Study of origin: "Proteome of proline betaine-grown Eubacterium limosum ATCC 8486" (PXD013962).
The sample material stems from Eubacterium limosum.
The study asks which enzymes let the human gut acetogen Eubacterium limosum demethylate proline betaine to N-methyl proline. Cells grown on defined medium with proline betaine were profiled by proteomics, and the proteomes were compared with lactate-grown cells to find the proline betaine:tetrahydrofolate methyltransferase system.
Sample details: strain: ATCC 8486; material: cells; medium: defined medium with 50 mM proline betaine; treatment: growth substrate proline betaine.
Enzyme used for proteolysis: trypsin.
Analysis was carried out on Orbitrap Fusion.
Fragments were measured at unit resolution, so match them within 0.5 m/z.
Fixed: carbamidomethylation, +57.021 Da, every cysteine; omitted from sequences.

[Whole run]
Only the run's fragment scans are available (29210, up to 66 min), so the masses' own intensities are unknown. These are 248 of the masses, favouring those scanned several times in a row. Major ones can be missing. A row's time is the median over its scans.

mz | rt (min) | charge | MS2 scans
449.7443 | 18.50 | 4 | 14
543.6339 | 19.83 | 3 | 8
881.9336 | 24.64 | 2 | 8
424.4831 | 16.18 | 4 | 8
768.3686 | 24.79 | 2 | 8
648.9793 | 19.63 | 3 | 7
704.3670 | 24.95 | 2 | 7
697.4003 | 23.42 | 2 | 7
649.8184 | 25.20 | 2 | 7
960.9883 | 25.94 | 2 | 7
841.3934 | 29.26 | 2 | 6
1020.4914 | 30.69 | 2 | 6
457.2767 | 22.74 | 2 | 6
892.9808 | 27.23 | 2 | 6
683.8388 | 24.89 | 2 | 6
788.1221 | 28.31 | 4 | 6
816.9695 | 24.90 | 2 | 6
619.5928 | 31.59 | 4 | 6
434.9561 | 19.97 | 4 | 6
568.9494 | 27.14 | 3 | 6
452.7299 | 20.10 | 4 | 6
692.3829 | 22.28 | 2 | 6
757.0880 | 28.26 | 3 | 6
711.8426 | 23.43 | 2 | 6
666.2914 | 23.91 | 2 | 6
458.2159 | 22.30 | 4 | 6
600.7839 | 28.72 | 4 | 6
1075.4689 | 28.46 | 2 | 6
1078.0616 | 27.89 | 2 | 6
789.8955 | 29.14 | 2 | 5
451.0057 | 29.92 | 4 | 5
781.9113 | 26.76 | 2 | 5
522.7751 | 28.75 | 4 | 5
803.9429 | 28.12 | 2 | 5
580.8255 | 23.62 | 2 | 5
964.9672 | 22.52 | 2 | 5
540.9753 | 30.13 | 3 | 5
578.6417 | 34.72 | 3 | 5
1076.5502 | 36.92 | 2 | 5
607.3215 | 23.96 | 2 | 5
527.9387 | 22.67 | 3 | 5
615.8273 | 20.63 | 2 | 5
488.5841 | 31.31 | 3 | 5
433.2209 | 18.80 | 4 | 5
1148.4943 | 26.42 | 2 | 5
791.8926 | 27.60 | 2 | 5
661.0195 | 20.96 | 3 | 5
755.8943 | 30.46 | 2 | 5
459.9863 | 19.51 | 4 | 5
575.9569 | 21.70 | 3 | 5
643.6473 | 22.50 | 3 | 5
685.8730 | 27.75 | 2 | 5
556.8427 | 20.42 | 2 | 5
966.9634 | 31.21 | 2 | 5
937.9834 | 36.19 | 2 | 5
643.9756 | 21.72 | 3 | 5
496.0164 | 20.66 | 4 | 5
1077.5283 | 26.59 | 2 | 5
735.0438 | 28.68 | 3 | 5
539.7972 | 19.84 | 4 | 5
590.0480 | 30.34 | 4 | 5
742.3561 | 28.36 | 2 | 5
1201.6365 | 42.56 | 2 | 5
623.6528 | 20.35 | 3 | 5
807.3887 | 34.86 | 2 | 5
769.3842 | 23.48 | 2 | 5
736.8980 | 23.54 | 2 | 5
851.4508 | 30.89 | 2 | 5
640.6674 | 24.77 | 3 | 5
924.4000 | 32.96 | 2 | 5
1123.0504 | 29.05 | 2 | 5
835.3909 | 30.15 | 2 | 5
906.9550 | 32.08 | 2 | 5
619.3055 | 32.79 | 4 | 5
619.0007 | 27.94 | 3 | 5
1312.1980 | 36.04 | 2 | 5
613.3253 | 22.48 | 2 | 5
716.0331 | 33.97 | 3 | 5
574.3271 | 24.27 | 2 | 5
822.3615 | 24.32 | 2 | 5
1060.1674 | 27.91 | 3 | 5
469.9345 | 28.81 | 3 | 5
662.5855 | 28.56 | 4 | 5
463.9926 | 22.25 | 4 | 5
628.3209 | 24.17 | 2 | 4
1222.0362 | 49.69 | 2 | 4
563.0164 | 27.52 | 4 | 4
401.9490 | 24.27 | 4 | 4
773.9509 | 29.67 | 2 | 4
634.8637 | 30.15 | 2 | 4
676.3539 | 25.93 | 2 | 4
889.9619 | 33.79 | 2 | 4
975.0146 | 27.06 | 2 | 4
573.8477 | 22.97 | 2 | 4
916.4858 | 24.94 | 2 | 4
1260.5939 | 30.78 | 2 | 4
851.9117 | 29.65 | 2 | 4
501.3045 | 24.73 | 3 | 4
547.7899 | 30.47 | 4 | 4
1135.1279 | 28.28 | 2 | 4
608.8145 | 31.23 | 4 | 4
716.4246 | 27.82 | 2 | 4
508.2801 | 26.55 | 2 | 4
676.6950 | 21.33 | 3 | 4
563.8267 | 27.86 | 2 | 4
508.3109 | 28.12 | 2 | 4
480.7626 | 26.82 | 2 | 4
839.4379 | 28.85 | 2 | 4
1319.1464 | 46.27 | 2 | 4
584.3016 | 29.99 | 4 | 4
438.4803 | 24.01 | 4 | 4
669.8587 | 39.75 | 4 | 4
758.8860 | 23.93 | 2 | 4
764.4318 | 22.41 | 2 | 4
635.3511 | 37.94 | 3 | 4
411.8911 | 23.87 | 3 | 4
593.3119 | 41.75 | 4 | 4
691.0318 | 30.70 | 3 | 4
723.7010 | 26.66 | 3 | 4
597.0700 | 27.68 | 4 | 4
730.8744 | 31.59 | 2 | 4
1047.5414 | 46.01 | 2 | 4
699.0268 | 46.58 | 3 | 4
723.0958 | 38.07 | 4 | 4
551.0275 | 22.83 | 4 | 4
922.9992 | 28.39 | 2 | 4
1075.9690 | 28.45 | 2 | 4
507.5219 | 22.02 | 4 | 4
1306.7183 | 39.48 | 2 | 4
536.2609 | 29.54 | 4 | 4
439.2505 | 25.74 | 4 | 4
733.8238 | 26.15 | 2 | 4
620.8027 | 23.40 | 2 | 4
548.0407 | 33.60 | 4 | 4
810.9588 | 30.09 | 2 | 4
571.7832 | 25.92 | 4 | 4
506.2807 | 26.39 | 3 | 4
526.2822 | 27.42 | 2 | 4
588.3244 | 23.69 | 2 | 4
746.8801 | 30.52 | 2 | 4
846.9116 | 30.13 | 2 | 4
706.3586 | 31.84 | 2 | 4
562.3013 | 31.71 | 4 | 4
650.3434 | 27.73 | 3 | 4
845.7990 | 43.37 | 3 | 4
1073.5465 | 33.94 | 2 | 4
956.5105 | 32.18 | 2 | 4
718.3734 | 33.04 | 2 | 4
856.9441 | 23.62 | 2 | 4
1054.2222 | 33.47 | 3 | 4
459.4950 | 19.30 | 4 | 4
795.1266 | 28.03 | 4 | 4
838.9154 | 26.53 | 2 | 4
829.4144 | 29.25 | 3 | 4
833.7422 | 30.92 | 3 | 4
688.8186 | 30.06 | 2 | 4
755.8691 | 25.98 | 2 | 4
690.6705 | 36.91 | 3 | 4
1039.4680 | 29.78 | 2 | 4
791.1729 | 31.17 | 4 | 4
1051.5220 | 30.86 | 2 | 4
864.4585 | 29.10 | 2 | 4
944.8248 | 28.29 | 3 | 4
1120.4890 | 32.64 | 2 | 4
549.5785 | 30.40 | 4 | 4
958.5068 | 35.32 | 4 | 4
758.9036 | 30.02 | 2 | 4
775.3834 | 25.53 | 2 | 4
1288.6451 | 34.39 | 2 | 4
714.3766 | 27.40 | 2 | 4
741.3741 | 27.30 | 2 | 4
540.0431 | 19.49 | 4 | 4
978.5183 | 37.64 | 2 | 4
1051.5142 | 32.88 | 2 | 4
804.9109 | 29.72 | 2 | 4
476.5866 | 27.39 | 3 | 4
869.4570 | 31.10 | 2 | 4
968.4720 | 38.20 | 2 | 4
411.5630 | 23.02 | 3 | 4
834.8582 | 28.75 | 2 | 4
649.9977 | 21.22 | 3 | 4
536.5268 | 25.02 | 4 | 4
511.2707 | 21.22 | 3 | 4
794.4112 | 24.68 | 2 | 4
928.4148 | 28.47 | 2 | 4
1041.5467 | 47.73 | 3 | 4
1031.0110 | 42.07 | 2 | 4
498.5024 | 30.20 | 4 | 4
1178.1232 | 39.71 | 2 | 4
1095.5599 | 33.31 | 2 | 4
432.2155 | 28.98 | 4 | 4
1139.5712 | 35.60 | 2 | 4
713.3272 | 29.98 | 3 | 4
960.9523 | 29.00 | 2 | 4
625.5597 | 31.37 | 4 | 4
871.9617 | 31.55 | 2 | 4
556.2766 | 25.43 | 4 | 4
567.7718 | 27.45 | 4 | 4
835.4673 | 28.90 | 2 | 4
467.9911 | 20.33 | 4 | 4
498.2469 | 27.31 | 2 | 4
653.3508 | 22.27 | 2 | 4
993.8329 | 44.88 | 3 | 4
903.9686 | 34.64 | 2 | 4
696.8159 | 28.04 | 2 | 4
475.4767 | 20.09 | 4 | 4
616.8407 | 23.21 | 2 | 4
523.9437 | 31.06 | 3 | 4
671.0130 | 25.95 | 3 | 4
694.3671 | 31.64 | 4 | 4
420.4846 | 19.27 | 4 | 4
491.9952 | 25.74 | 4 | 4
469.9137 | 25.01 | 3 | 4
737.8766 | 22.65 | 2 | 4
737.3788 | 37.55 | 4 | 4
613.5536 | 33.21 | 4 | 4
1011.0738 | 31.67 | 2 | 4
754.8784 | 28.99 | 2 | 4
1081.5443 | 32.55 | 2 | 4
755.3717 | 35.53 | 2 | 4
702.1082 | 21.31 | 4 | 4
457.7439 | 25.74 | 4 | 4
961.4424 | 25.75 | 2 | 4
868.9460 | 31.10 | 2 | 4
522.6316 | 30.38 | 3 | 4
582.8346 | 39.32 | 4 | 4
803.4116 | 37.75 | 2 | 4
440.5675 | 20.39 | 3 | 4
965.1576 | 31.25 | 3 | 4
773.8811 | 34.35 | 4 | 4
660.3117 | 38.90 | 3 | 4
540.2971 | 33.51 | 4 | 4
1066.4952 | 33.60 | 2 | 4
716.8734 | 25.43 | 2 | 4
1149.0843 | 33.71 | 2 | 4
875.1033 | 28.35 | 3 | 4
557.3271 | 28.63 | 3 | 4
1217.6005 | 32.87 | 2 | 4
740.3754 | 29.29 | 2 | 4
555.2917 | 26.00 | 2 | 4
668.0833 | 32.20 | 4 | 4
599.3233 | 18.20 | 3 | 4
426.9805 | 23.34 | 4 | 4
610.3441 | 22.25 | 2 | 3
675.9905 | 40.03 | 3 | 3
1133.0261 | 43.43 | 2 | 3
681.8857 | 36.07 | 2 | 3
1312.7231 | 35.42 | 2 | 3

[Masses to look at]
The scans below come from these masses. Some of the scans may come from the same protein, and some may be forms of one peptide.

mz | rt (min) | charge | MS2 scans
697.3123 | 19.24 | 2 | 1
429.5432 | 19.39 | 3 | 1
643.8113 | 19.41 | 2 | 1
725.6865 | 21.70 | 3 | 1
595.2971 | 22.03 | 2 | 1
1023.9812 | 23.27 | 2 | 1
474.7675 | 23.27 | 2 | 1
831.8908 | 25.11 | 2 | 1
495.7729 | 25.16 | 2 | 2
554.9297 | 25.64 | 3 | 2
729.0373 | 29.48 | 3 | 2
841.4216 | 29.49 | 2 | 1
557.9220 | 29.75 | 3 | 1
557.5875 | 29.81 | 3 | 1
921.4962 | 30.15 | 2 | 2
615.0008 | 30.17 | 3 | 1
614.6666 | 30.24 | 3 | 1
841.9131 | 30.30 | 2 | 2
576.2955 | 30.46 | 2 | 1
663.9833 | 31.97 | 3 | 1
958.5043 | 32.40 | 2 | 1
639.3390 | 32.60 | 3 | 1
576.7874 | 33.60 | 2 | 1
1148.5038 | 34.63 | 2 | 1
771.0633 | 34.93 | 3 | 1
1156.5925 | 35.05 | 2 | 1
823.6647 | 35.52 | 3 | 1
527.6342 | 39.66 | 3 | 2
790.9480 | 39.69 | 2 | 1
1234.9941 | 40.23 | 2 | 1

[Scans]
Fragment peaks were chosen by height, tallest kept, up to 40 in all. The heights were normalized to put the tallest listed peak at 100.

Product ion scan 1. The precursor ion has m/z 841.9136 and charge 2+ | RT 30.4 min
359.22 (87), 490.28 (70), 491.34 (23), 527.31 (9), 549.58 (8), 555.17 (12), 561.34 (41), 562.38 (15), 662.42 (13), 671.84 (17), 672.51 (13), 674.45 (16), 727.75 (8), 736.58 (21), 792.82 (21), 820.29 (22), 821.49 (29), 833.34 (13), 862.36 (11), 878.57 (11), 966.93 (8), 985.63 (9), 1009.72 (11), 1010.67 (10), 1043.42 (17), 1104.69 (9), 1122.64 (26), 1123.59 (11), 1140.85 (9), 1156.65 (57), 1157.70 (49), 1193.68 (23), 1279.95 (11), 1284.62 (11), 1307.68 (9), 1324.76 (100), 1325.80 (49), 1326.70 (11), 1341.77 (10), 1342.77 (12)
Assigned peaks: 359.22 -> y3 +PSR; 490.28 -> y4 +M; 561.34 -> y5 +A; 674.45 -> y6 +I; 821.49 -> y7 +F; 1156.65 -> y10 +N[+0.9840]GY; 1284.62 -> y11 +Q; 1341.77 -> y12 +G; 527.31 -> b5; 862.36 -> b8 +N[+0.9840]GY; 1122.64 -> b10 +FI; 1193.68 -> b11 +A; 1324.76 -> b12 +M; 662.42 -> y12-H2O 2+; 1104.69 -> b10-H2O; 1307.68 -> b12-NH3; 491.34 -> y4 isotope; 562.38 -> y5 isotope; 1123.59 -> b10 isotope; 1157.70 -> y10 isotope; 1325.80 -> b12 isotope
Likeliest peptide: VIEGQN[+0.9840]GYFIAMPSR
Confidence: 90%

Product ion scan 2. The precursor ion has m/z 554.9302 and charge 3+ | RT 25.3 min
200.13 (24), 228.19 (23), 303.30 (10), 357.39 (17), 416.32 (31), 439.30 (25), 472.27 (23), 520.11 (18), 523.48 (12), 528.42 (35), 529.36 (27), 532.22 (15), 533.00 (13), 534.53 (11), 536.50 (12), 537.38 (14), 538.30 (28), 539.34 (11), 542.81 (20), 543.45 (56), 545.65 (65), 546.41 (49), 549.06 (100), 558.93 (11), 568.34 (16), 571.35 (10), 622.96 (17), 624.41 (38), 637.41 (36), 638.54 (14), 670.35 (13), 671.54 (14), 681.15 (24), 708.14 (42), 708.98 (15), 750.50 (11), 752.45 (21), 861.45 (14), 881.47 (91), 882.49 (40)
Assigned peaks: 303.30 -> y2 +QR; 416.32 -> y3 +I; 532.22 -> b10 2+; 624.41 -> b12 2+ +AL; 681.15 -> b13 2+ +I; 622.96 -> y11-H2O 2+; 523.48 -> b10-H2O 2+; 558.93 -> b11-H2O 2+; 549.06 -> precursor-H2O 3+
Likeliest peptide: TEGICDNDGTALIQR
Confidence: 60%

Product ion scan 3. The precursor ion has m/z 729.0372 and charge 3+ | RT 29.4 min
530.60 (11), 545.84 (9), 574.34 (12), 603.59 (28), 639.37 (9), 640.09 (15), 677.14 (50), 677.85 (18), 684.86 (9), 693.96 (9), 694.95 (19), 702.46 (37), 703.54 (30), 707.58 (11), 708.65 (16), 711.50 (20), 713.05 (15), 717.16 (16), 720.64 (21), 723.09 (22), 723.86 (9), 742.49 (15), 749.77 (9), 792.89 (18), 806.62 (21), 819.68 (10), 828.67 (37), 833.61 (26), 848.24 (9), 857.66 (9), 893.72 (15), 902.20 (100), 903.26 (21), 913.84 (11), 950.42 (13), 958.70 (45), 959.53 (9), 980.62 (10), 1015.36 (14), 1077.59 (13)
Assigned peaks: 574.34 -> y5; 702.46 -> y6 +Q; 833.61 -> y7 +M; 980.62 -> y8 +F; 749.77 -> y12 2+; 792.89 -> y13 2+ +S; 828.67 -> y14 2+ +A; 902.20 -> y15 2+ +F; 958.70 -> y16 2+ +L; 1015.36 -> y17 2+ +I; 1077.59 -> b10; 603.59 -> b11 2+ +Q; 677.14 -> b12 2+ +F; 742.49 -> b13 2+ +M; 806.62 -> b14 2+ +Q; 913.84 -> b16 2+ +TL
Likeliest peptide: GVILFASHDHQFMQTLANR
Confidence: 99%

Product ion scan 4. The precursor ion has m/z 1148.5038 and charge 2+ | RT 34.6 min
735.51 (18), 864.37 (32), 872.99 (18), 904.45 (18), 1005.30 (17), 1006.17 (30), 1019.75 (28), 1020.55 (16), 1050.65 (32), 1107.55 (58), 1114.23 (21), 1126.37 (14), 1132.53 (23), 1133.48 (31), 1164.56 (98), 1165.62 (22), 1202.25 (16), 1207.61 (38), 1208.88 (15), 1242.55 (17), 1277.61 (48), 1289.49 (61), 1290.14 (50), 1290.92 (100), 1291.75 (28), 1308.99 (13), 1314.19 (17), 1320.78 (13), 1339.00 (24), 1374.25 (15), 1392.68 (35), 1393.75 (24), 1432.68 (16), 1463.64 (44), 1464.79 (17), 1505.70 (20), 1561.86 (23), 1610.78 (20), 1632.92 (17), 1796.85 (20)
Assigned peaks: 735.51 -> y7; 864.37 -> y8 +E; 1050.65 -> y9 +W; 1107.55 -> y10 +G; 1164.56 -> y11 +G; 1277.61 -> y12 +L; 1392.68 -> y13 +D; 1463.64 -> y14 +A; 1610.78 -> y15 +F; 1796.85 -> y17 +GE; 904.45 -> b9; 1132.53 -> b11 +DL; 1432.68 -> b14 +GGW; 1561.86 -> b15 +E; 1632.92 -> b16 +A; 1165.62 -> y11 isotope; 1393.75 -> y13 isotope; 1464.79 -> y14 isotope
Likeliest peptide: AGELEGEFADLGGWEAESDASR
Confidence: 99%

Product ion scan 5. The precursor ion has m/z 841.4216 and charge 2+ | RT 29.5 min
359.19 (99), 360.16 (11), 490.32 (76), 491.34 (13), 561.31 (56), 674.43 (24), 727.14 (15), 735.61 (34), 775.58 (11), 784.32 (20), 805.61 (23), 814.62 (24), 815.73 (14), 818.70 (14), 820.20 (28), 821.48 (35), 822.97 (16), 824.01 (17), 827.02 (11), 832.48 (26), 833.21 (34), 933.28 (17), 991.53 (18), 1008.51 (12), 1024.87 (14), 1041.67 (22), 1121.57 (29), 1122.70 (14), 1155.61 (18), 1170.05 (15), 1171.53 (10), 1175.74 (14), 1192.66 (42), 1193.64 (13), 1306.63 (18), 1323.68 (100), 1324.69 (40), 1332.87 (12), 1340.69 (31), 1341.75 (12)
Compared with scan 1, the neutral mass is about 0.98 Da lighter. The peaks in common include scan 1's y3, y4, y5, y6 and y7.
Assigned peaks: 359.19 -> y3 +PSR; 490.32 -> y4 +M; 561.31 -> y5 +A; 674.43 -> y6 +I; 821.48 -> y7 +F; 1041.67 -> y9 +GY; 1155.61 -> y10 +N; 1340.69 -> y12 +GQ; 735.61 -> y13 2+ +E; 1008.51 -> b9; 1121.57 -> b10 +I; 1192.66 -> b11 +A; 1323.68 -> b12 +M; 991.53 -> b9-NH3; 1306.63 -> b12-NH3; 832.48 -> precursor-H2O 2+; 360.16 -> y3 isotope; 491.34 -> y4 isotope; 1122.70 -> b10 isotope; 1193.64 -> b11 isotope; 1324.69 -> b12 isotope; 1341.75 -> y12 isotope
Likeliest peptide: VIEGQNGYFIAMPSR
Confidence: 99%

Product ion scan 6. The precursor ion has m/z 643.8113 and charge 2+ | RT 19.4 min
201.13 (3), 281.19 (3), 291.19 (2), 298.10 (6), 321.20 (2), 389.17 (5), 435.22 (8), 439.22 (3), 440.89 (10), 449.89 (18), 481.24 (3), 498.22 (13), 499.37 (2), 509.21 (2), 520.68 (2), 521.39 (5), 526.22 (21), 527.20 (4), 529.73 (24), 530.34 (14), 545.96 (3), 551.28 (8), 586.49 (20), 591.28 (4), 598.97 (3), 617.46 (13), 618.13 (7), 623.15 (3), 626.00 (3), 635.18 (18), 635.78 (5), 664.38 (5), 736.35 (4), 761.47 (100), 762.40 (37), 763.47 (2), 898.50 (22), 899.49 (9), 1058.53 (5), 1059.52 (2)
Assigned peaks: 551.28 -> y5; 664.38 -> y6 +I; 761.47 -> y7 +P; 898.50 -> y8 +H; 449.89 -> y8 2+; 1058.53 -> y9 +C; 529.73 -> y9 2+; 586.49 -> y10 2+ +I; 389.17 -> b3 +DIC; 526.22 -> b4 +H; 623.15 -> b5 +P; 736.35 -> b6 +I; 440.89 -> y8-H2O 2+; 201.13 -> a2; 498.22 -> a4; 527.20 -> b4 isotope; 762.40 -> y7 isotope; 899.49 -> y8 isotope; 1059.52 -> y9 isotope
Likeliest peptide: DICHPITSSTR
Confidence: 99%

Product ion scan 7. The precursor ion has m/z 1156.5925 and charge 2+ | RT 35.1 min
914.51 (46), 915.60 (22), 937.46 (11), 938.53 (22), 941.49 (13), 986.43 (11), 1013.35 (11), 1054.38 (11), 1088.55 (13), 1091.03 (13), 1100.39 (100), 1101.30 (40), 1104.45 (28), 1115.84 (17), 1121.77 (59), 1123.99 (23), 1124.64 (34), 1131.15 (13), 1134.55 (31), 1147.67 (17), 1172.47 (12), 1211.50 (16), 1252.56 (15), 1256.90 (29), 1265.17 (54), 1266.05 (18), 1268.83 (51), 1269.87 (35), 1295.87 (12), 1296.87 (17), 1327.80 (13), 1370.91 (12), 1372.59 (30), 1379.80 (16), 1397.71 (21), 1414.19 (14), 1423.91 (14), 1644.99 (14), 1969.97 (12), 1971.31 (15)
Assigned peaks: 914.51 -> y8; 1013.35 -> y9 +V; 1100.39 -> y10 +S; 1327.80 -> y12 +NI; 1644.99 -> y15 +FAV; 937.46 -> y17 2+ +LD; 1969.97 -> y18 +P; 1054.38 -> y19 2+ +H; 1211.50 -> b11; 1397.71 -> b13 +SV; 915.60 -> y8 isotope; 1101.30 -> y10 isotope
Likeliest peptide: M[+15.9949]GHPLDFAVNISVPSDILVDR as its M+1 isotope
Confidence: 90%

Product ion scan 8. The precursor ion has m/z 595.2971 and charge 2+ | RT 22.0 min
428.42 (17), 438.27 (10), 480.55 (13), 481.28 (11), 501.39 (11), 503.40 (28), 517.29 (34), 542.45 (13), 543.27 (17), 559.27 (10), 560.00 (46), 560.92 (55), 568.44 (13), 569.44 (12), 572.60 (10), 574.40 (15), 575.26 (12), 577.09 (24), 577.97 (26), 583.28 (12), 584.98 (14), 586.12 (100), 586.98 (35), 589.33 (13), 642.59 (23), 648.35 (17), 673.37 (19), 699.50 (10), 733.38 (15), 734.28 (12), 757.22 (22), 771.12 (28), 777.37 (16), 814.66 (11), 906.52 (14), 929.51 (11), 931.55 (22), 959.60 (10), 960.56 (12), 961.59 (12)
Assigned peaks: 517.29 -> y5; 648.35 -> y6 +M; 777.37 -> y7 +E; 906.52 -> y8 +E; 503.40 -> y9 2+ +V; 542.45 -> b5; 673.37 -> b6 +M; 586.12 -> precursor-H2O 2+
Likeliest peptide: LAVEEMPASSR
Confidence: 99%

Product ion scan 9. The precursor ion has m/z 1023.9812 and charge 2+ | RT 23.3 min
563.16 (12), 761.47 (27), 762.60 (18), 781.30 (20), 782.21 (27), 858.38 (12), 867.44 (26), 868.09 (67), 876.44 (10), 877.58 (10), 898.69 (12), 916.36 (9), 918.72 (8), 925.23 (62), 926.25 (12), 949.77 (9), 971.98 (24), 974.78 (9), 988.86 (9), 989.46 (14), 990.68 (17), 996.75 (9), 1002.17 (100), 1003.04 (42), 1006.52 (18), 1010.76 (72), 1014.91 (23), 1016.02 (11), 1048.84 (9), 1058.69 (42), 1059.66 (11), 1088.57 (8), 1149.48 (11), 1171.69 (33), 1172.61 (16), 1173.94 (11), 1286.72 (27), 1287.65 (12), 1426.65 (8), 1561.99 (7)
Compared with scan 6, this peptide measures about 760.34 Da heavier. Shared peaks include that scan's y8 and y9. Moved by the same mass: scan 6's b3 to 1149.48 (b10 here).
Assigned peaks: 898.69 -> y8; 1058.69 -> y9 +C; 1171.69 -> y10 +I; 1561.99 -> y13 +FKD; 867.44 -> y15 2+ +GD; 925.23 -> y16 2+ +D; 876.44 -> b8; 989.46 -> b9 +I; 1149.48 -> b10 +C; 858.38 -> b8-H2O; 761.47 -> b7 or y7; 1286.72 -> y11 or b11; 1014.91 -> precursor-H2O 2+; 1059.66 -> y9 isotope; 1172.61 -> y10 isotope
Likeliest peptide: TPDGDFKDICHPITSSTR
Confidence: 90%

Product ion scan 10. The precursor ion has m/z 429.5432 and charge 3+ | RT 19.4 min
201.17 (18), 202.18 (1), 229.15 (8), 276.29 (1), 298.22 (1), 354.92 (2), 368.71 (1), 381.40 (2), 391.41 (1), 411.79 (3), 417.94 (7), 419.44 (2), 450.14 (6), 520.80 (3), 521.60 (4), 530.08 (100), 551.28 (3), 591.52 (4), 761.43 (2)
The same neutral mass as scan 6, at another charge and at about the same time. The peaks in common include that scan's y5, y7 and y9 2+.
Assigned peaks: 551.28 -> y5; 761.43 -> y7 +PI; 530.08 -> y9 2+ +CH; 229.15 -> b2 +DI; 520.80 -> y9-H2O 2+; 201.17 -> a2
Likeliest peptide: DICHPITSSTR
Confidence: 99%

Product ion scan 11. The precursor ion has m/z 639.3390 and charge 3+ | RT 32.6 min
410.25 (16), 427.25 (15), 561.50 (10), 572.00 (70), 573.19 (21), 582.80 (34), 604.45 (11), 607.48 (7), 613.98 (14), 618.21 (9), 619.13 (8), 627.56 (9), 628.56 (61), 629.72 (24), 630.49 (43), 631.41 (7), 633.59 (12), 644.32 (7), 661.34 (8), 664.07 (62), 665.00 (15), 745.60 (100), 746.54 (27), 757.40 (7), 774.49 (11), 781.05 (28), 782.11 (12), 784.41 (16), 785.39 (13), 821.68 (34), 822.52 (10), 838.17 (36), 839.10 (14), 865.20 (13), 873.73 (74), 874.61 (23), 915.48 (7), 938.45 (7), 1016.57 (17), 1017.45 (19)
Assigned peaks: 607.48 -> y5; 572.00 -> y10 2+; 628.56 -> y11 2+ +I; 664.07 -> y12 2+ +A; 745.60 -> y13 2+ +Y; 781.05 -> y14 2+ +A; 838.17 -> y15 2+ +N; 873.73 -> y16 2+ +A; 582.80 -> y16 3+; 427.25 -> b5; 661.34 -> b7 +YA; 774.49 -> b8 +I; 561.50 -> b11 2+ +PHI; 410.25 -> b5-NH3; 644.32 -> b7-NH3; 757.40 -> b8-NH3; 633.59 -> precursor-H2O 3+
Likeliest peptide: GIANAYAIPHISTGDLFR
Confidence: 99%

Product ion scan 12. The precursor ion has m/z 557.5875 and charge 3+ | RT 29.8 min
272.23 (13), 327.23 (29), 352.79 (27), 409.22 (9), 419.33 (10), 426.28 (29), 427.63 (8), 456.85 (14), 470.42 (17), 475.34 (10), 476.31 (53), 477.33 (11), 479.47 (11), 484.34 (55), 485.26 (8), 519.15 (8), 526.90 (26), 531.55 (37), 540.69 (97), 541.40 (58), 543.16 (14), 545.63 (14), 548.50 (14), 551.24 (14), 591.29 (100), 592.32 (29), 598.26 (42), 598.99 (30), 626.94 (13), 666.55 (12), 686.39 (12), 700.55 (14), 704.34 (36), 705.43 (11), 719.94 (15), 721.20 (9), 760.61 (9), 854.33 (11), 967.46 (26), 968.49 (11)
Assigned peaks: 272.23 -> y2 +PR; 419.33 -> y3 +F; 476.31 -> y4 +G; 591.29 -> y5 +D; 704.34 -> y6 +L; 352.79 -> y6 2+; 409.22 -> y7 2+ +L; 721.20 -> y12 2+; 854.33 -> b7; 967.46 -> b8 +L; 484.34 -> b8 2+; 540.69 -> b9 2+ +L; 598.26 -> b10 2+ +D; 626.94 -> b11 2+ +G; 700.55 -> b12 2+ +F; 686.39 -> y6-H2O; 427.63 -> b7 2+ or y11 3+; 477.33 -> y4 isotope; 592.32 -> y5 isotope; 705.43 -> y6 isotope; 968.49 -> b8 isotope
Likeliest peptide: DDCKN[+0.9840]GYLLDGFPR
Confidence: 90%

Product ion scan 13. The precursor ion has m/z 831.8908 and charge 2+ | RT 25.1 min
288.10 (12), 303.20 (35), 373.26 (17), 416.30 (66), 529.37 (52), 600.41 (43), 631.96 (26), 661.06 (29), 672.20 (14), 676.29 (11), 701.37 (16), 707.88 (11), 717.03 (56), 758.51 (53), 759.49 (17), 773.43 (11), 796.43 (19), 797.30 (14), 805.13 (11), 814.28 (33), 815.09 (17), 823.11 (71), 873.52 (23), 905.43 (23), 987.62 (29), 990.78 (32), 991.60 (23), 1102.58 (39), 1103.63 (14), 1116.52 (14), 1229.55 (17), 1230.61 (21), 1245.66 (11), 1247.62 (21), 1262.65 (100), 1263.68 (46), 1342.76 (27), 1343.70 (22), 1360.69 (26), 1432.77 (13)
Assigned peaks: 303.20 -> y2 +QR; 416.30 -> y3 +I; 529.37 -> y4 +L; 600.41 -> y5 +A; 701.37 -> y6 +T; 758.51 -> y7 +G; 873.52 -> y8 +D; 987.62 -> y9 +N; 1102.58 -> y10 +D; 1262.65 -> y11 +C; 631.96 -> y11 2+; 1432.77 -> y13 +GI; 717.03 -> y13 2+; 288.10 -> b3 +TEG; 676.29 -> b6 +ICD; 905.43 -> b8 +ND; 1247.62 -> b12; 1360.69 -> b13 +I; 1245.66 -> y11-NH3; 707.88 -> y13-H2O 2+; 1116.52 -> b11-H2O; 1229.55 -> b12-H2O; 1230.61 -> b12-NH3; 373.26 -> a4; 823.11 -> precursor-H2O 2+; 759.49 -> y7 isotope; 1103.63 -> y10 isotope; 1263.68 -> y11 isotope
Likeliest peptide: TEGICDNDGTALIQR
Confidence: 99%

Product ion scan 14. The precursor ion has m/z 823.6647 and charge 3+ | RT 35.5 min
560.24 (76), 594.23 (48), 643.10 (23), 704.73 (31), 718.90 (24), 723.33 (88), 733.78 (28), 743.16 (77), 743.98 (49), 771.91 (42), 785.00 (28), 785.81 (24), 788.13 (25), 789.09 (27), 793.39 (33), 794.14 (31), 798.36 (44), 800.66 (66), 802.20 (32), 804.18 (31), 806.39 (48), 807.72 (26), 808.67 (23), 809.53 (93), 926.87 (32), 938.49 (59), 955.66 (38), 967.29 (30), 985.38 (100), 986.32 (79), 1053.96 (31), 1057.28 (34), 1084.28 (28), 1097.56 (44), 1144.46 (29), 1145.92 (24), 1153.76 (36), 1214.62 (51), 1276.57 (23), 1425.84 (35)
Assigned peaks: 594.23 -> y5; 723.33 -> y6 +E; 985.38 -> y8 +DF; 1084.28 -> y9 +V; 560.24 -> b5; 743.16 -> b13 2+; 800.66 -> b14 2+ +D; 938.49 -> b16 2+ +FE; 733.78 -> b13-H2O 2+; 986.32 -> y8 isotope
Likeliest peptide: AEETEPEEIDLEVDFEDDSEE
Confidence: 90%

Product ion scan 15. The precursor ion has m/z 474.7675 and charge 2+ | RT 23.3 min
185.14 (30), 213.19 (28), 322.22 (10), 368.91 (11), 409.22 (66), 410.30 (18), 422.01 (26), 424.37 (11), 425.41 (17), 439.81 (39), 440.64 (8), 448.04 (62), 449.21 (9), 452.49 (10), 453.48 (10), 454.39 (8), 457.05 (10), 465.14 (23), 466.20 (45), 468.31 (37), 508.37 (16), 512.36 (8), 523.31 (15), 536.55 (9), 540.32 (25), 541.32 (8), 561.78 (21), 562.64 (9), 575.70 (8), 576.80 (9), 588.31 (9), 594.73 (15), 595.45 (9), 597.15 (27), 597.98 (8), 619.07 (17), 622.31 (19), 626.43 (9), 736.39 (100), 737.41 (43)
Assigned peaks: 322.22 -> y2 +FR; 409.22 -> y3 +S; 508.37 -> y4 +V; 622.31 -> y5 +N; 736.39 -> y6 +N; 368.91 -> y6 2+; 425.41 -> y7 2+ +L; 213.19 -> b2 +VL; 540.32 -> b5 +NNV; 523.31 -> b5-NH3; 185.14 -> a2; 512.36 -> a5; 466.20 -> precursor-H2O 2+; 410.30 -> y3 isotope; 541.32 -> b5 isotope; 737.41 -> y6 isotope
Likeliest peptide: VLNNVSFR
Confidence: 99%

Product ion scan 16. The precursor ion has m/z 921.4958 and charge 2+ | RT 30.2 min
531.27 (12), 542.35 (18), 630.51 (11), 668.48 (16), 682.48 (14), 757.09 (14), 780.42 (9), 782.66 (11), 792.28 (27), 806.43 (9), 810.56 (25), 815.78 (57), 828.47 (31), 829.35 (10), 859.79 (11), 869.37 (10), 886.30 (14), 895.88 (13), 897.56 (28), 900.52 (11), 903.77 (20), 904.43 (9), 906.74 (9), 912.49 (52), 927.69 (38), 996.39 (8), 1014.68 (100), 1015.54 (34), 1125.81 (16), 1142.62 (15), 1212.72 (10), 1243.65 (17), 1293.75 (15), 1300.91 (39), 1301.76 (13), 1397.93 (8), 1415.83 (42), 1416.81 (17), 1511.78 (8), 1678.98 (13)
Assigned peaks: 531.27 -> y5; 630.51 -> y6 +V; 927.69 -> y9 +PAE; 1014.68 -> y10 +S; 1142.62 -> y11 +Q; 1243.65 -> y12 +T; 1300.91 -> y13 +G; 1415.83 -> y14 +D; 815.78 -> y16 2+ +TI; 542.35 -> b5; 828.47 -> b8 +GTQ; 1212.72 -> b12; 1511.78 -> b15 +VAE; 996.39 -> y10-H2O; 682.48 -> b7-H2O; 810.56 -> b8-H2O; 897.56 -> b9-H2O; 1293.75 -> b13-H2O; 1678.98 -> b17-NH3; 912.49 -> precursor-H2O 2+; 829.35 -> b8 isotope; 1015.54 -> y10 isotope; 1301.76 -> y13 isotope; 1416.81 -> y14 isotope
Likeliest peptide: LVTIDGTQSPAEVAEAIK
Confidence: 99%

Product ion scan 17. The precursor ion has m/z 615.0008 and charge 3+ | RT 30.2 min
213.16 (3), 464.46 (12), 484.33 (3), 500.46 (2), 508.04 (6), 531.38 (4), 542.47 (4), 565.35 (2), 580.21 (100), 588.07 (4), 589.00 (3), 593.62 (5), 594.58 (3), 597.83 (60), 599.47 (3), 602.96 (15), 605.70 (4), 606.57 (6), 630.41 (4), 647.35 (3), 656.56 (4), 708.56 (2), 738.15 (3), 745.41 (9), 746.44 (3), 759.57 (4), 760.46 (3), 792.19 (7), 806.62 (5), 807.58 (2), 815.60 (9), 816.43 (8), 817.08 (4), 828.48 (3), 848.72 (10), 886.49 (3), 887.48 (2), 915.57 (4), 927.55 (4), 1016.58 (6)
Assigned peaks: 531.38 -> y5; 630.41 -> y6 +V; 759.57 -> y7 +E; 927.55 -> y9 +PA; 464.46 -> y9 2+; 508.04 -> y10 2+ +S; 708.56 -> y14 2+; 815.60 -> y16 2+ +TI; 213.16 -> b2 +LV; 599.47 -> b6; 828.48 -> b8 +TQ; 915.57 -> b9 +S; 656.56 -> b13 2+; 848.72 -> b17 2+; 597.83 -> b12-H2O 2+
Likeliest peptide: LVTIDGTQSPAEVAEAIK as its M+1 isotope
Confidence: 90%

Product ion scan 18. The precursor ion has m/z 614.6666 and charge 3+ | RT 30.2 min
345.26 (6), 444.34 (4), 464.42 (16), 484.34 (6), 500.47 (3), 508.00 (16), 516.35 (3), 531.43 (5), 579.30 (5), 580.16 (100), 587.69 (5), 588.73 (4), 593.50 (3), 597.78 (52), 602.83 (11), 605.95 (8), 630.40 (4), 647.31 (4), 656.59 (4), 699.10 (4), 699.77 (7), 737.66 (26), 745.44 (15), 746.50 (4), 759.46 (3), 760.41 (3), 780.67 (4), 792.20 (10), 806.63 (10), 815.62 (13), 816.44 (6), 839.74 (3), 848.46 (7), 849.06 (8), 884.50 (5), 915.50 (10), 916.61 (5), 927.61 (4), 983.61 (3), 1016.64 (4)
Same neutral mass as scan 16, in a different charge state and at about the same time. Shared peaks include that scan's y5, y6, y9 and y16 2+.
Assigned peaks: 531.43 -> y5; 630.40 -> y6 +V; 759.46 -> y7 +E; 927.61 -> y9 +PA; 464.42 -> y9 2+; 508.00 -> y10 2+ +S; 815.62 -> y16 2+; 915.50 -> b9; 656.59 -> b13 2+; 792.20 -> b16 2+ +AEA; 806.63 -> y16-H2O 2+; 597.78 -> b12-H2O 2+; 916.61 -> b9 isotope
Likeliest peptide: LVTIDGTQSPAEVAEAIK
Confidence: 90%

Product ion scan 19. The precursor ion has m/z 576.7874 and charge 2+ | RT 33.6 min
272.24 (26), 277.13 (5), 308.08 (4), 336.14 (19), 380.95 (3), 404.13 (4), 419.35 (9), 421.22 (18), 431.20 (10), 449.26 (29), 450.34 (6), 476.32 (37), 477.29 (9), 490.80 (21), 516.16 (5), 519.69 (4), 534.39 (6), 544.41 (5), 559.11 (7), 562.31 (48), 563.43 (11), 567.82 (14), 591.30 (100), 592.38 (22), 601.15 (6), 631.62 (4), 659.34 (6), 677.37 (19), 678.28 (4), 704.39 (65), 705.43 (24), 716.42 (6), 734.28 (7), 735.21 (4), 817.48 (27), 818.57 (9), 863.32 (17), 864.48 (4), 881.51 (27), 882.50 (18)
Against scan 12, this peptide measures about 518.18 Da lighter. The peaks in common include that scan's y2, y3, y4, y5 and y6. Shifted by that mass: that scan's b7 to 336.14 (b3 here), b8 to 449.26 (b4 here).
Assigned peaks: 272.24 -> y2 +PR; 419.35 -> y3 +F; 476.32 -> y4 +G; 591.30 -> y5 +D; 704.39 -> y6 +L; 817.48 -> y7 +L; 490.80 -> y8 2+ +Y; 336.14 -> b3 +N[+0.9840]GY; 449.26 -> b4 +L; 562.31 -> b5 +L; 677.37 -> b6 +D; 734.28 -> b7 +G; 881.51 -> b8 +F; 431.20 -> b4-H2O; 544.41 -> b5-H2O; 659.34 -> b6-H2O; 716.42 -> b7-H2O; 308.08 -> a3; 421.22 -> a4; 534.39 -> a5; 567.82 -> precursor-H2O 2+; 450.34 -> b4 isotope; 477.29 -> y4 isotope; 563.43 -> b5 isotope; 592.38 -> y5 isotope; 678.28 -> b6 isotope; 705.43 -> y6 isotope; 818.57 -> y7 isotope; 882.50 -> b8 isotope
Likeliest peptide: N[+0.9840]GYLLDGFPR
Confidence: 98%

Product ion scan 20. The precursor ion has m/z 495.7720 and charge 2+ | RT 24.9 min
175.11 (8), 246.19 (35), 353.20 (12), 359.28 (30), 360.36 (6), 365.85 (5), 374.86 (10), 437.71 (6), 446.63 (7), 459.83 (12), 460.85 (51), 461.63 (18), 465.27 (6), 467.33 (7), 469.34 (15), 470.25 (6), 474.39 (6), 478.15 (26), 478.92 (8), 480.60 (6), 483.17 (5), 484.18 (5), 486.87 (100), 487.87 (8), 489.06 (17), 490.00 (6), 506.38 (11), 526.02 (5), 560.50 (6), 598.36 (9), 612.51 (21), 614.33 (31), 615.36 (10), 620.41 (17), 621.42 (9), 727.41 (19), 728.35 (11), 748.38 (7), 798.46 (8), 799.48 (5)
Assigned peaks: 175.11 -> y1 +R; 246.19 -> y2 +A; 359.28 -> y3 +I; 506.38 -> y4 +F; 620.41 -> y5 +N; 748.38 -> y6 +Q; 374.86 -> y6 2+; 353.20 -> b3-H2O; 467.33 -> b4-H2O; 614.33 -> b5-H2O; 727.41 -> b6-H2O; 798.46 -> b7-H2O; 486.87 -> precursor-H2O 2+; 360.36 -> y3 isotope; 615.36 -> b5-H2O isotope; 621.42 -> y5 isotope
Likeliest peptide: ELQNFIAR
Confidence: 99%

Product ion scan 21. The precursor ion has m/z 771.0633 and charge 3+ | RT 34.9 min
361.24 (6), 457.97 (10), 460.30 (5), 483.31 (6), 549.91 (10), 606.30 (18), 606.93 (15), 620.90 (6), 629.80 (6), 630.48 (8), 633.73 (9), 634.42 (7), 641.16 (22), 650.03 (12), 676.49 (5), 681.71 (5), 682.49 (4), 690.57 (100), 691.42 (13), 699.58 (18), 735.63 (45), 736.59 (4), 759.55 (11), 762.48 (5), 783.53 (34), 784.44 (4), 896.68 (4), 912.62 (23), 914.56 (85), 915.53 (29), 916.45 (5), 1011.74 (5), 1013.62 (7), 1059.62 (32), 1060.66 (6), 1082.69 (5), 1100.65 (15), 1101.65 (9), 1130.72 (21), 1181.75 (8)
Assigned peaks: 914.56 -> y8; 457.97 -> y8 2+; 1013.62 -> y9 +V; 1100.65 -> y10 +S; 549.91 -> b10 2+; 606.30 -> b11 2+ +I; 650.03 -> b12 2+ +S; 699.58 -> b13 2+ +V; 1011.74 -> b19 2+; 690.57 -> b13-H2O 2+; 915.53 -> y8 isotope; 1101.65 -> y10 isotope
Likeliest peptide: M[+15.9949]GHPLDFAVNISVPSDILVDR
Confidence: 90%

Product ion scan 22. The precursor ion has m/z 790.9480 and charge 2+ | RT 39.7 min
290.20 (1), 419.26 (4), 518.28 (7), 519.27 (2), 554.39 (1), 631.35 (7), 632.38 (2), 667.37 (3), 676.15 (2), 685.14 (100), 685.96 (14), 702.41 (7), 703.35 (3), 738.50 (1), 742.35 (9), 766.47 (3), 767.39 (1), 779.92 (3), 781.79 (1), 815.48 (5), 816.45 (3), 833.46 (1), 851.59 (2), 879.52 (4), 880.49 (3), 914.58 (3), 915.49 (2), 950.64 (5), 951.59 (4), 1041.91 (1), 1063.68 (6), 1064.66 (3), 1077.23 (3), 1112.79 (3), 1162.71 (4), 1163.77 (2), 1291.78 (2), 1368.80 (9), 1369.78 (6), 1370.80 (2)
Assigned peaks: 290.20 -> y2 +DR; 419.26 -> y3 +E; 518.28 -> y4 +V; 631.35 -> y5 +L; 702.41 -> y6 +A; 815.48 -> y7 +I; 914.58 -> y8 +V; 1368.80 -> y12; 685.14 -> y12 2+; 667.37 -> b6; 766.47 -> b7 +V; 879.52 -> b8 +I; 950.64 -> b9 +A; 1063.68 -> b10 +L; 1162.71 -> b11 +V; 1291.78 -> b12 +E; 519.27 -> y4 isotope; 632.38 -> y5 isotope; 703.35 -> y6 isotope; 767.39 -> b7 isotope; 816.45 -> y7 isotope; 880.49 -> b8 isotope; 915.49 -> y8 isotope; 951.59 -> b9 isotope; 1064.66 -> b10 isotope; 1163.77 -> b11 isotope; 1369.78 -> y12 isotope
Likeliest peptide: LVPDELVIALVEDR
Confidence: 99%

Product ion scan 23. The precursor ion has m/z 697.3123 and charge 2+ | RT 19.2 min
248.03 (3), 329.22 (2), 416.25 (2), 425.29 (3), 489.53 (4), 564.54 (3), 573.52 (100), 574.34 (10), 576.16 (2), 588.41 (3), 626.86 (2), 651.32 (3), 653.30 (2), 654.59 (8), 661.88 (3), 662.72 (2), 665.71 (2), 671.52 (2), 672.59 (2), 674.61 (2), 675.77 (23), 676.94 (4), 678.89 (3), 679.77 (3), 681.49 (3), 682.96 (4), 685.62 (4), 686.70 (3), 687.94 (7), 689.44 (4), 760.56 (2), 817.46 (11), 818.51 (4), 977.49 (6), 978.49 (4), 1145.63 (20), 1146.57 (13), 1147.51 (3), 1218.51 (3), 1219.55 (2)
Assigned peaks: 425.29 -> y3 +HIR; 588.41 -> y4 +Y; 689.44 -> y5 +T; 760.56 -> y6 +A; 817.46 -> y7 +G; 977.49 -> y8 +C; 1145.63 -> y10 +PA; 573.52 -> y10 2+; 248.03 -> b2 +SC; 416.25 -> b4 +PA; 1218.51 -> b11; 687.94 -> precursor-H2O 2+; 818.51 -> y7 isotope; 978.49 -> y8 isotope; 1146.57 -> y10 isotope; 1219.55 -> b11 isotope
Likeliest peptide: SCPACGATYHIR as its M+1 isotope
Confidence: 99%

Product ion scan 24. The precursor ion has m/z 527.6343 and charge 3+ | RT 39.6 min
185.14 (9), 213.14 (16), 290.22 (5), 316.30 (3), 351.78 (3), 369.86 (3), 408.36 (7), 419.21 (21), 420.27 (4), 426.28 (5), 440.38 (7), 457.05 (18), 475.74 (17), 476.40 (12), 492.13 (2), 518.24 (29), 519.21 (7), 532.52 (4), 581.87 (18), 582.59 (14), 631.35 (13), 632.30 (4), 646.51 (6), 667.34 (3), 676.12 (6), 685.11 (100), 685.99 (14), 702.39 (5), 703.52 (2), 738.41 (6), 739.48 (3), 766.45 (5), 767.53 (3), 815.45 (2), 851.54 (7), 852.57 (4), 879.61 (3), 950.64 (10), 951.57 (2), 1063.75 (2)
Same neutral mass as scan 22, in a different charge state and at about the same time. The peaks in common include scan 22's b10, y2, y3, y4, y5, y6, y7 and y12 2+.
Assigned peaks: 290.22 -> y2 +DR; 419.21 -> y3 +E; 518.24 -> y4 +V; 631.35 -> y5 +L; 316.30 -> y5 2+; 702.39 -> y6 +A; 351.78 -> y6 2+; 815.45 -> y7 +I; 408.36 -> y7 2+; 685.11 -> y12 2+; 213.14 -> b2 +LV; 667.34 -> b6; 766.45 -> b7 +V; 879.61 -> b8 +I; 440.38 -> b8 2+; 950.64 -> b9 +A; 475.74 -> b9 2+; 1063.75 -> b10 +L; 532.52 -> b10 2+; 581.87 -> b11 2+ +V; 646.51 -> b12 2+ +E; 185.14 -> a2; 420.27 -> y3 isotope; 519.21 -> y4 isotope; 632.30 -> y5 isotope; 703.52 -> y6 isotope; 767.53 -> b7 isotope; 951.57 -> b9 isotope
Likeliest peptide: LVPDELVIALVEDR
Confidence: 99%

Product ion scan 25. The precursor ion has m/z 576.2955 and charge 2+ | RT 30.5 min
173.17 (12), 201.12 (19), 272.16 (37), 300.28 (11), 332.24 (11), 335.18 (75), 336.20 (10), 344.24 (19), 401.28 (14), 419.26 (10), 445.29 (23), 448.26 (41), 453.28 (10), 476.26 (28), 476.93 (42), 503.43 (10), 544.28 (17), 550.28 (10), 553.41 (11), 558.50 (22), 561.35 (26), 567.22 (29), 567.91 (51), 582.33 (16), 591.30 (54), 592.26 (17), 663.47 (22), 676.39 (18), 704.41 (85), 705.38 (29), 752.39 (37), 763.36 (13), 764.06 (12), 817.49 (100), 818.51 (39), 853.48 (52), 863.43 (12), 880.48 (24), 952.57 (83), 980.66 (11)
Against scan 19, the neutral mass is about 0.98 Da lighter. Recurring here: scan 19's y2, y3, y4, y5, y6 and y7.
Assigned peaks: 272.16 -> y2 +PR; 419.26 -> y3 +F; 476.26 -> y4 +G; 591.30 -> y5 +D; 704.41 -> y6 +L; 817.49 -> y7 +L; 980.66 -> y8 +Y; 335.18 -> b3 +NGY; 448.26 -> b4 +L; 561.35 -> b5 +L; 676.39 -> b6 +D; 880.48 -> b8 +GF; 401.28 -> y3-H2O; 544.28 -> b5-NH3; 863.43 -> b8-NH3; 567.22 -> precursor-H2O 2+; 592.26 -> y5 isotope; 705.38 -> y6 isotope; 818.51 -> y7 isotope
Likeliest peptide: NGYLLDGFPR
Confidence: 99%

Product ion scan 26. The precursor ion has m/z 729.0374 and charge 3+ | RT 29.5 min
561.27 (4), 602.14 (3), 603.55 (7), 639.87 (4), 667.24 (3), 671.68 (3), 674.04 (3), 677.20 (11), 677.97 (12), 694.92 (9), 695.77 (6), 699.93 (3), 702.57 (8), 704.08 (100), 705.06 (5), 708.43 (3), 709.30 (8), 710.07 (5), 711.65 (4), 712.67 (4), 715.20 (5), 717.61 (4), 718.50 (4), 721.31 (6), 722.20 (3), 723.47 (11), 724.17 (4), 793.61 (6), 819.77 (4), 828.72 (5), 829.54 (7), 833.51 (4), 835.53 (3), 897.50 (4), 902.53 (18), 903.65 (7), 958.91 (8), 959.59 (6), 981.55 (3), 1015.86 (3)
Assigned peaks: 833.51 -> y7; 704.08 -> y18-H2O 3+; 677.20 -> b12 2+ or y17 3+; 723.47 -> precursor-H2O 3+
Likeliest peptide: GVILFASHDHQFMQTLANR
Confidence: 90%

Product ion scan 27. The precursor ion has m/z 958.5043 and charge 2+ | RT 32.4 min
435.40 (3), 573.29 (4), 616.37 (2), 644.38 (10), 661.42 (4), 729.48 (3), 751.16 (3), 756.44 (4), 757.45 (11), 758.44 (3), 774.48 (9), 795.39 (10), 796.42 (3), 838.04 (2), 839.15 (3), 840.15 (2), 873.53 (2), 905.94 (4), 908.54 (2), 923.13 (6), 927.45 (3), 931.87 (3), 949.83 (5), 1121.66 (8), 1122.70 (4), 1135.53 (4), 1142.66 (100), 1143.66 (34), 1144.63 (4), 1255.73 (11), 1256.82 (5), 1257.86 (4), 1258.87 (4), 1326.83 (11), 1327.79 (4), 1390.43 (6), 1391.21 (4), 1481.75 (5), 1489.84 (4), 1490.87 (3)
Same neutral mass as scan 11, at another charge and at about the same time. The peaks in common include scan 11's b7, b8, y15 2+ and y16 2+.
Assigned peaks: 435.40 -> y3 +LFR; 795.39 -> y7; 908.54 -> y8 +I; 1142.66 -> y10 +PH; 1255.73 -> y11 +I; 1326.83 -> y12 +A; 1489.84 -> y13 +Y; 838.04 -> y15 2+ +NA; 873.53 -> y16 2+ +A; 661.42 -> b7; 774.48 -> b8 +I; 1121.66 -> b11 +PHI; 1481.75 -> b15; 573.29 -> b6-NH3; 644.38 -> b7-NH3; 756.44 -> b8-H2O; 757.45 -> b8-NH3; 758.44 -> b8-NH3 isotope; 796.42 -> y7 isotope; 1122.70 -> b11 isotope; 1143.66 -> y10 isotope; 1256.82 -> y11 isotope; 1327.79 -> y12 isotope; 1490.87 -> y13 isotope
Likeliest peptide: GIANAYAIPHISTGDLFR
Confidence: 99%

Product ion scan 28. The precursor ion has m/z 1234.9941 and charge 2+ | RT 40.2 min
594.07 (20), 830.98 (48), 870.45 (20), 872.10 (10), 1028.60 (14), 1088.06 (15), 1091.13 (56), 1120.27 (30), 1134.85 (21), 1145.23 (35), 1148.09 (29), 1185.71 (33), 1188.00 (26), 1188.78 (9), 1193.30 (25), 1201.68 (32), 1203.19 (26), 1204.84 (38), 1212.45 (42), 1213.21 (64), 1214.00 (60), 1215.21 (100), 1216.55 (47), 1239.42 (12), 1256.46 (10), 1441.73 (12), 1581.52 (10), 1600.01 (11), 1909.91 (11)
Assigned peaks: 594.07 -> y5; 870.45 -> y7 +FE; 1213.21 -> y10 +EVD; 1441.73 -> y12 +DL; 1909.91 -> y16; 1028.60 -> b9; 1256.46 -> b11 +DL; 1600.01 -> b14 +EVD
Likeliest peptide: AEETEPEEIDLEVDFEDDSEE
Confidence: 90%

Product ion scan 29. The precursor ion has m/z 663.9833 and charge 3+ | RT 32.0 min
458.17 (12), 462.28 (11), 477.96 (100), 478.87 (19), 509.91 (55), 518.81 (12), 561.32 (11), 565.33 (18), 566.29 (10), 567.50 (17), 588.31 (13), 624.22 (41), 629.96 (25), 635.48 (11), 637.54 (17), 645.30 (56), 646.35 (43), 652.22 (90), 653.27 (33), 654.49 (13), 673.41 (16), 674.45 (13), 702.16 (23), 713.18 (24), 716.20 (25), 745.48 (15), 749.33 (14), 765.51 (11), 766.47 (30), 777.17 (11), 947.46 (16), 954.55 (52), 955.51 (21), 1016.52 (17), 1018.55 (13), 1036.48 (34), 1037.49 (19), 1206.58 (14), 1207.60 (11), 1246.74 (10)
Assigned peaks: 588.31 -> y4; 645.30 -> y5 +G; 954.55 -> y8 +PLV; 477.96 -> y8 2+; 749.33 -> b6; 1036.48 -> b9 +ESA; 518.81 -> b9 2+; 567.50 -> b10 2+ +P; 1246.74 -> b11 +L; 624.22 -> b11 2+; 673.41 -> b12 2+ +V; 702.16 -> b13 2+ +G; 947.46 -> b8-H2O; 1018.55 -> b9-H2O; 509.91 -> b9-H2O 2+; 955.51 -> y8 isotope; 1037.49 -> b9 isotope
Likeliest peptide: IDVYEEESAPLVGYYDK
Confidence: 90%

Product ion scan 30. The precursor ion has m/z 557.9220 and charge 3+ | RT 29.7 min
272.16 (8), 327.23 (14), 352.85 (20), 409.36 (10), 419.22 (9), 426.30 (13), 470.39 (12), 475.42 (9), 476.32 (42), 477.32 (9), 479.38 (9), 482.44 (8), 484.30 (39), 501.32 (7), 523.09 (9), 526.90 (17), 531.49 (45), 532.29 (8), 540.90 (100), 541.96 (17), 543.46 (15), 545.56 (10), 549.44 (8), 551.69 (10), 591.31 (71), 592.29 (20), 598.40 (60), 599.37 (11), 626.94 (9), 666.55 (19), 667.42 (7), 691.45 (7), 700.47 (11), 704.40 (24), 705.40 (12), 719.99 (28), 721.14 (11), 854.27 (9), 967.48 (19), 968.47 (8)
Assigned peaks: 272.16 -> y2 +PR; 419.22 -> y3 +F; 476.32 -> y4 +G; 591.31 -> y5 +D; 704.40 -> y6 +L; 352.85 -> y6 2+; 409.36 -> y7 2+ +L; 854.27 -> b7; 967.48 -> b8 +L; 484.30 -> b8 2+; 540.90 -> b9 2+ +L; 598.40 -> b10 2+ +D; 626.94 -> b11 2+ +G; 700.47 -> b12 2+ +F; 501.32 -> b4-H2O; 551.69 -> precursor-H2O 3+; 477.32 -> y4 isotope; 592.29 -> y5 isotope; 705.40 -> y6 isotope; 968.47 -> b8 isotope
Likeliest peptide: DDCKN[+0.9840]GYLLDGFPR as its M+1 isotope
Confidence: 90%

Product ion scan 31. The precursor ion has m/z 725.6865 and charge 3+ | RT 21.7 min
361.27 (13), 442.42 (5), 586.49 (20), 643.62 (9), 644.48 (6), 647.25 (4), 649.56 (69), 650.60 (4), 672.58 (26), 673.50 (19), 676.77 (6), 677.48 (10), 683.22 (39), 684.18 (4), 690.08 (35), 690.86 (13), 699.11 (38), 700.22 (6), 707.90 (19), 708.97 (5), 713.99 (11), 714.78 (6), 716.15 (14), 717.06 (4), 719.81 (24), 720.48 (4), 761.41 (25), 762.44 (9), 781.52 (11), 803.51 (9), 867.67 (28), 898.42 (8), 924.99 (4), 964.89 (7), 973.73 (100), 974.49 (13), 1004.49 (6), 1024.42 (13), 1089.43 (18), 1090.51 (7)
Relative to scan 9, the neutral mass is about 128.09 Da heavier. The peaks in common include that scan's y8, y15 2+ and y16 2+. Shifted by that mass: that scan's b8 to 1004.49 (b9 here).
Assigned peaks: 898.42 -> y8; 586.49 -> y10 2+ +IC; 781.52 -> y13 2+ +FKD; 867.67 -> y15 2+ +GD; 924.99 -> y16 2+ +D; 973.73 -> y17 2+ +P; 649.56 -> y17 3+; 1024.42 -> y18 2+ +T; 683.22 -> y18 3+; 442.42 -> b4; 1004.49 -> b9; 647.25 -> y6-NH3; 699.11 -> b12-H2O 2+ or y12-H2O 2+; 707.90 -> y12 2+ or b12 2+; 761.41 -> y7 or b7; 719.81 -> precursor-H2O 3+
Likeliest peptide: KTPDGDFKDICHPITSSTR
Confidence: 99%

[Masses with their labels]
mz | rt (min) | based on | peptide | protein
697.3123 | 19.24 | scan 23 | SCPACGATYHIR as its M+1 isotope | adk
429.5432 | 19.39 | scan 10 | DICHPITSSTR | spoVG
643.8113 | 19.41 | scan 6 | DICHPITSSTR | spoVG
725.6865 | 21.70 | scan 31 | KTPDGDFKDICHPITSSTR | spoVG
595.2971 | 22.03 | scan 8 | LAVEEMPASSR | ABC transporter ATP-binding protein (A0AAC9QXN5)
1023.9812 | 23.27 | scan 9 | TPDGDFKDICHPITSSTR | spoVG
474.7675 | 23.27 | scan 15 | VLNNVSFR | ABC transporter ATP-binding protein (A0AAC9QXN5)
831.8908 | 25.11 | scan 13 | TEGICDNDGTALIQR | adk
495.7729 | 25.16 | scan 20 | ELQNFIAR | ABC transporter ATP-binding protein (A0AAC9QXN5)
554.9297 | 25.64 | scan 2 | TEGICDNDGTALIQR (uncertain) | adk, if the peptide is right
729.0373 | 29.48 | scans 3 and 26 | GVILFASHDHQFMQTLANR | ABC transporter ATP-binding protein (A0AAC9QXN5)
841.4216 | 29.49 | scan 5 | VIEGQNGYFIAMPSR | spoVG
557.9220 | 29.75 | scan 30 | DDCKN[+0.9840]GYLLDGFPR as its M+1 isotope | adk
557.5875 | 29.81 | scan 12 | DDCKN[+0.9840]GYLLDGFPR | adk
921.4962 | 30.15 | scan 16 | LVTIDGTQSPAEVAEAIK | adk
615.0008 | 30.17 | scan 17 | LVTIDGTQSPAEVAEAIK as its M+1 isotope | adk
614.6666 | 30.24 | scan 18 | LVTIDGTQSPAEVAEAIK | adk
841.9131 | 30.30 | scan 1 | VIEGQN[+0.9840]GYFIAMPSR | spoVG
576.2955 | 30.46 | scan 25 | NGYLLDGFPR | adk
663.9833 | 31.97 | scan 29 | IDVYEEESAPLVGYYDK | adk
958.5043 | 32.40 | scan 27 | GIANAYAIPHISTGDLFR | adk
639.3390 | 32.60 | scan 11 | GIANAYAIPHISTGDLFR | adk
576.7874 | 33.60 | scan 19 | N[+0.9840]GYLLDGFPR | adk
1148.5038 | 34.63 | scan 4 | AGELEGEFADLGGWEAESDASR | ABC transporter ATP-binding protein (A0AAC9QXN5)
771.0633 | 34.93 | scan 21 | M[+15.9949]GHPLDFAVNISVPSDILVDR | adk
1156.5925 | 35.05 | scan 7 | M[+15.9949]GHPLDFAVNISVPSDILVDR as its M+1 isotope | adk
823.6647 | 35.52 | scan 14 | AEETEPEEIDLEVDFEDDSEE | spoVG
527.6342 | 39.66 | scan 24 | LVPDELVIALVEDR | adk
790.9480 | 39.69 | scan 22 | LVPDELVIALVEDR | adk
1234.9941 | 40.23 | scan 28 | AEETEPEEIDLEVDFEDDSEE | spoVG

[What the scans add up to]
- Scans 1, 5, 6, 9, 10, 14, 28 and 31: 5 peptides of Putative septation protein SpoVG (spoVG, A0AAC9QTK1). These scans cover residues 36-69 and 88-108 of its 108 residues.
- Scans 3, 4, 8, 15, 20 and 26: 5 peptides of ABC transporter ATP-binding protein (B2M23_19760, A0AAC9QXN5). These scans cover residues 116-137, 264-271, 292-302, 334-341 and 486-504 of its 532 residues.
- Scans 7, 11, 12, 13, 16, 17, 18, 19, 21, 22, 23, 24, 25, 27, 29 and 30: 9 peptides of Adenylate kinase (adk, A0AAC9QT25). These scans cover residues 19-36, 58-71, 75-88, 103-123, 129-140, 146-160, 172-188 and 192-209 of its 216 residues. Scan 2 may belong here too.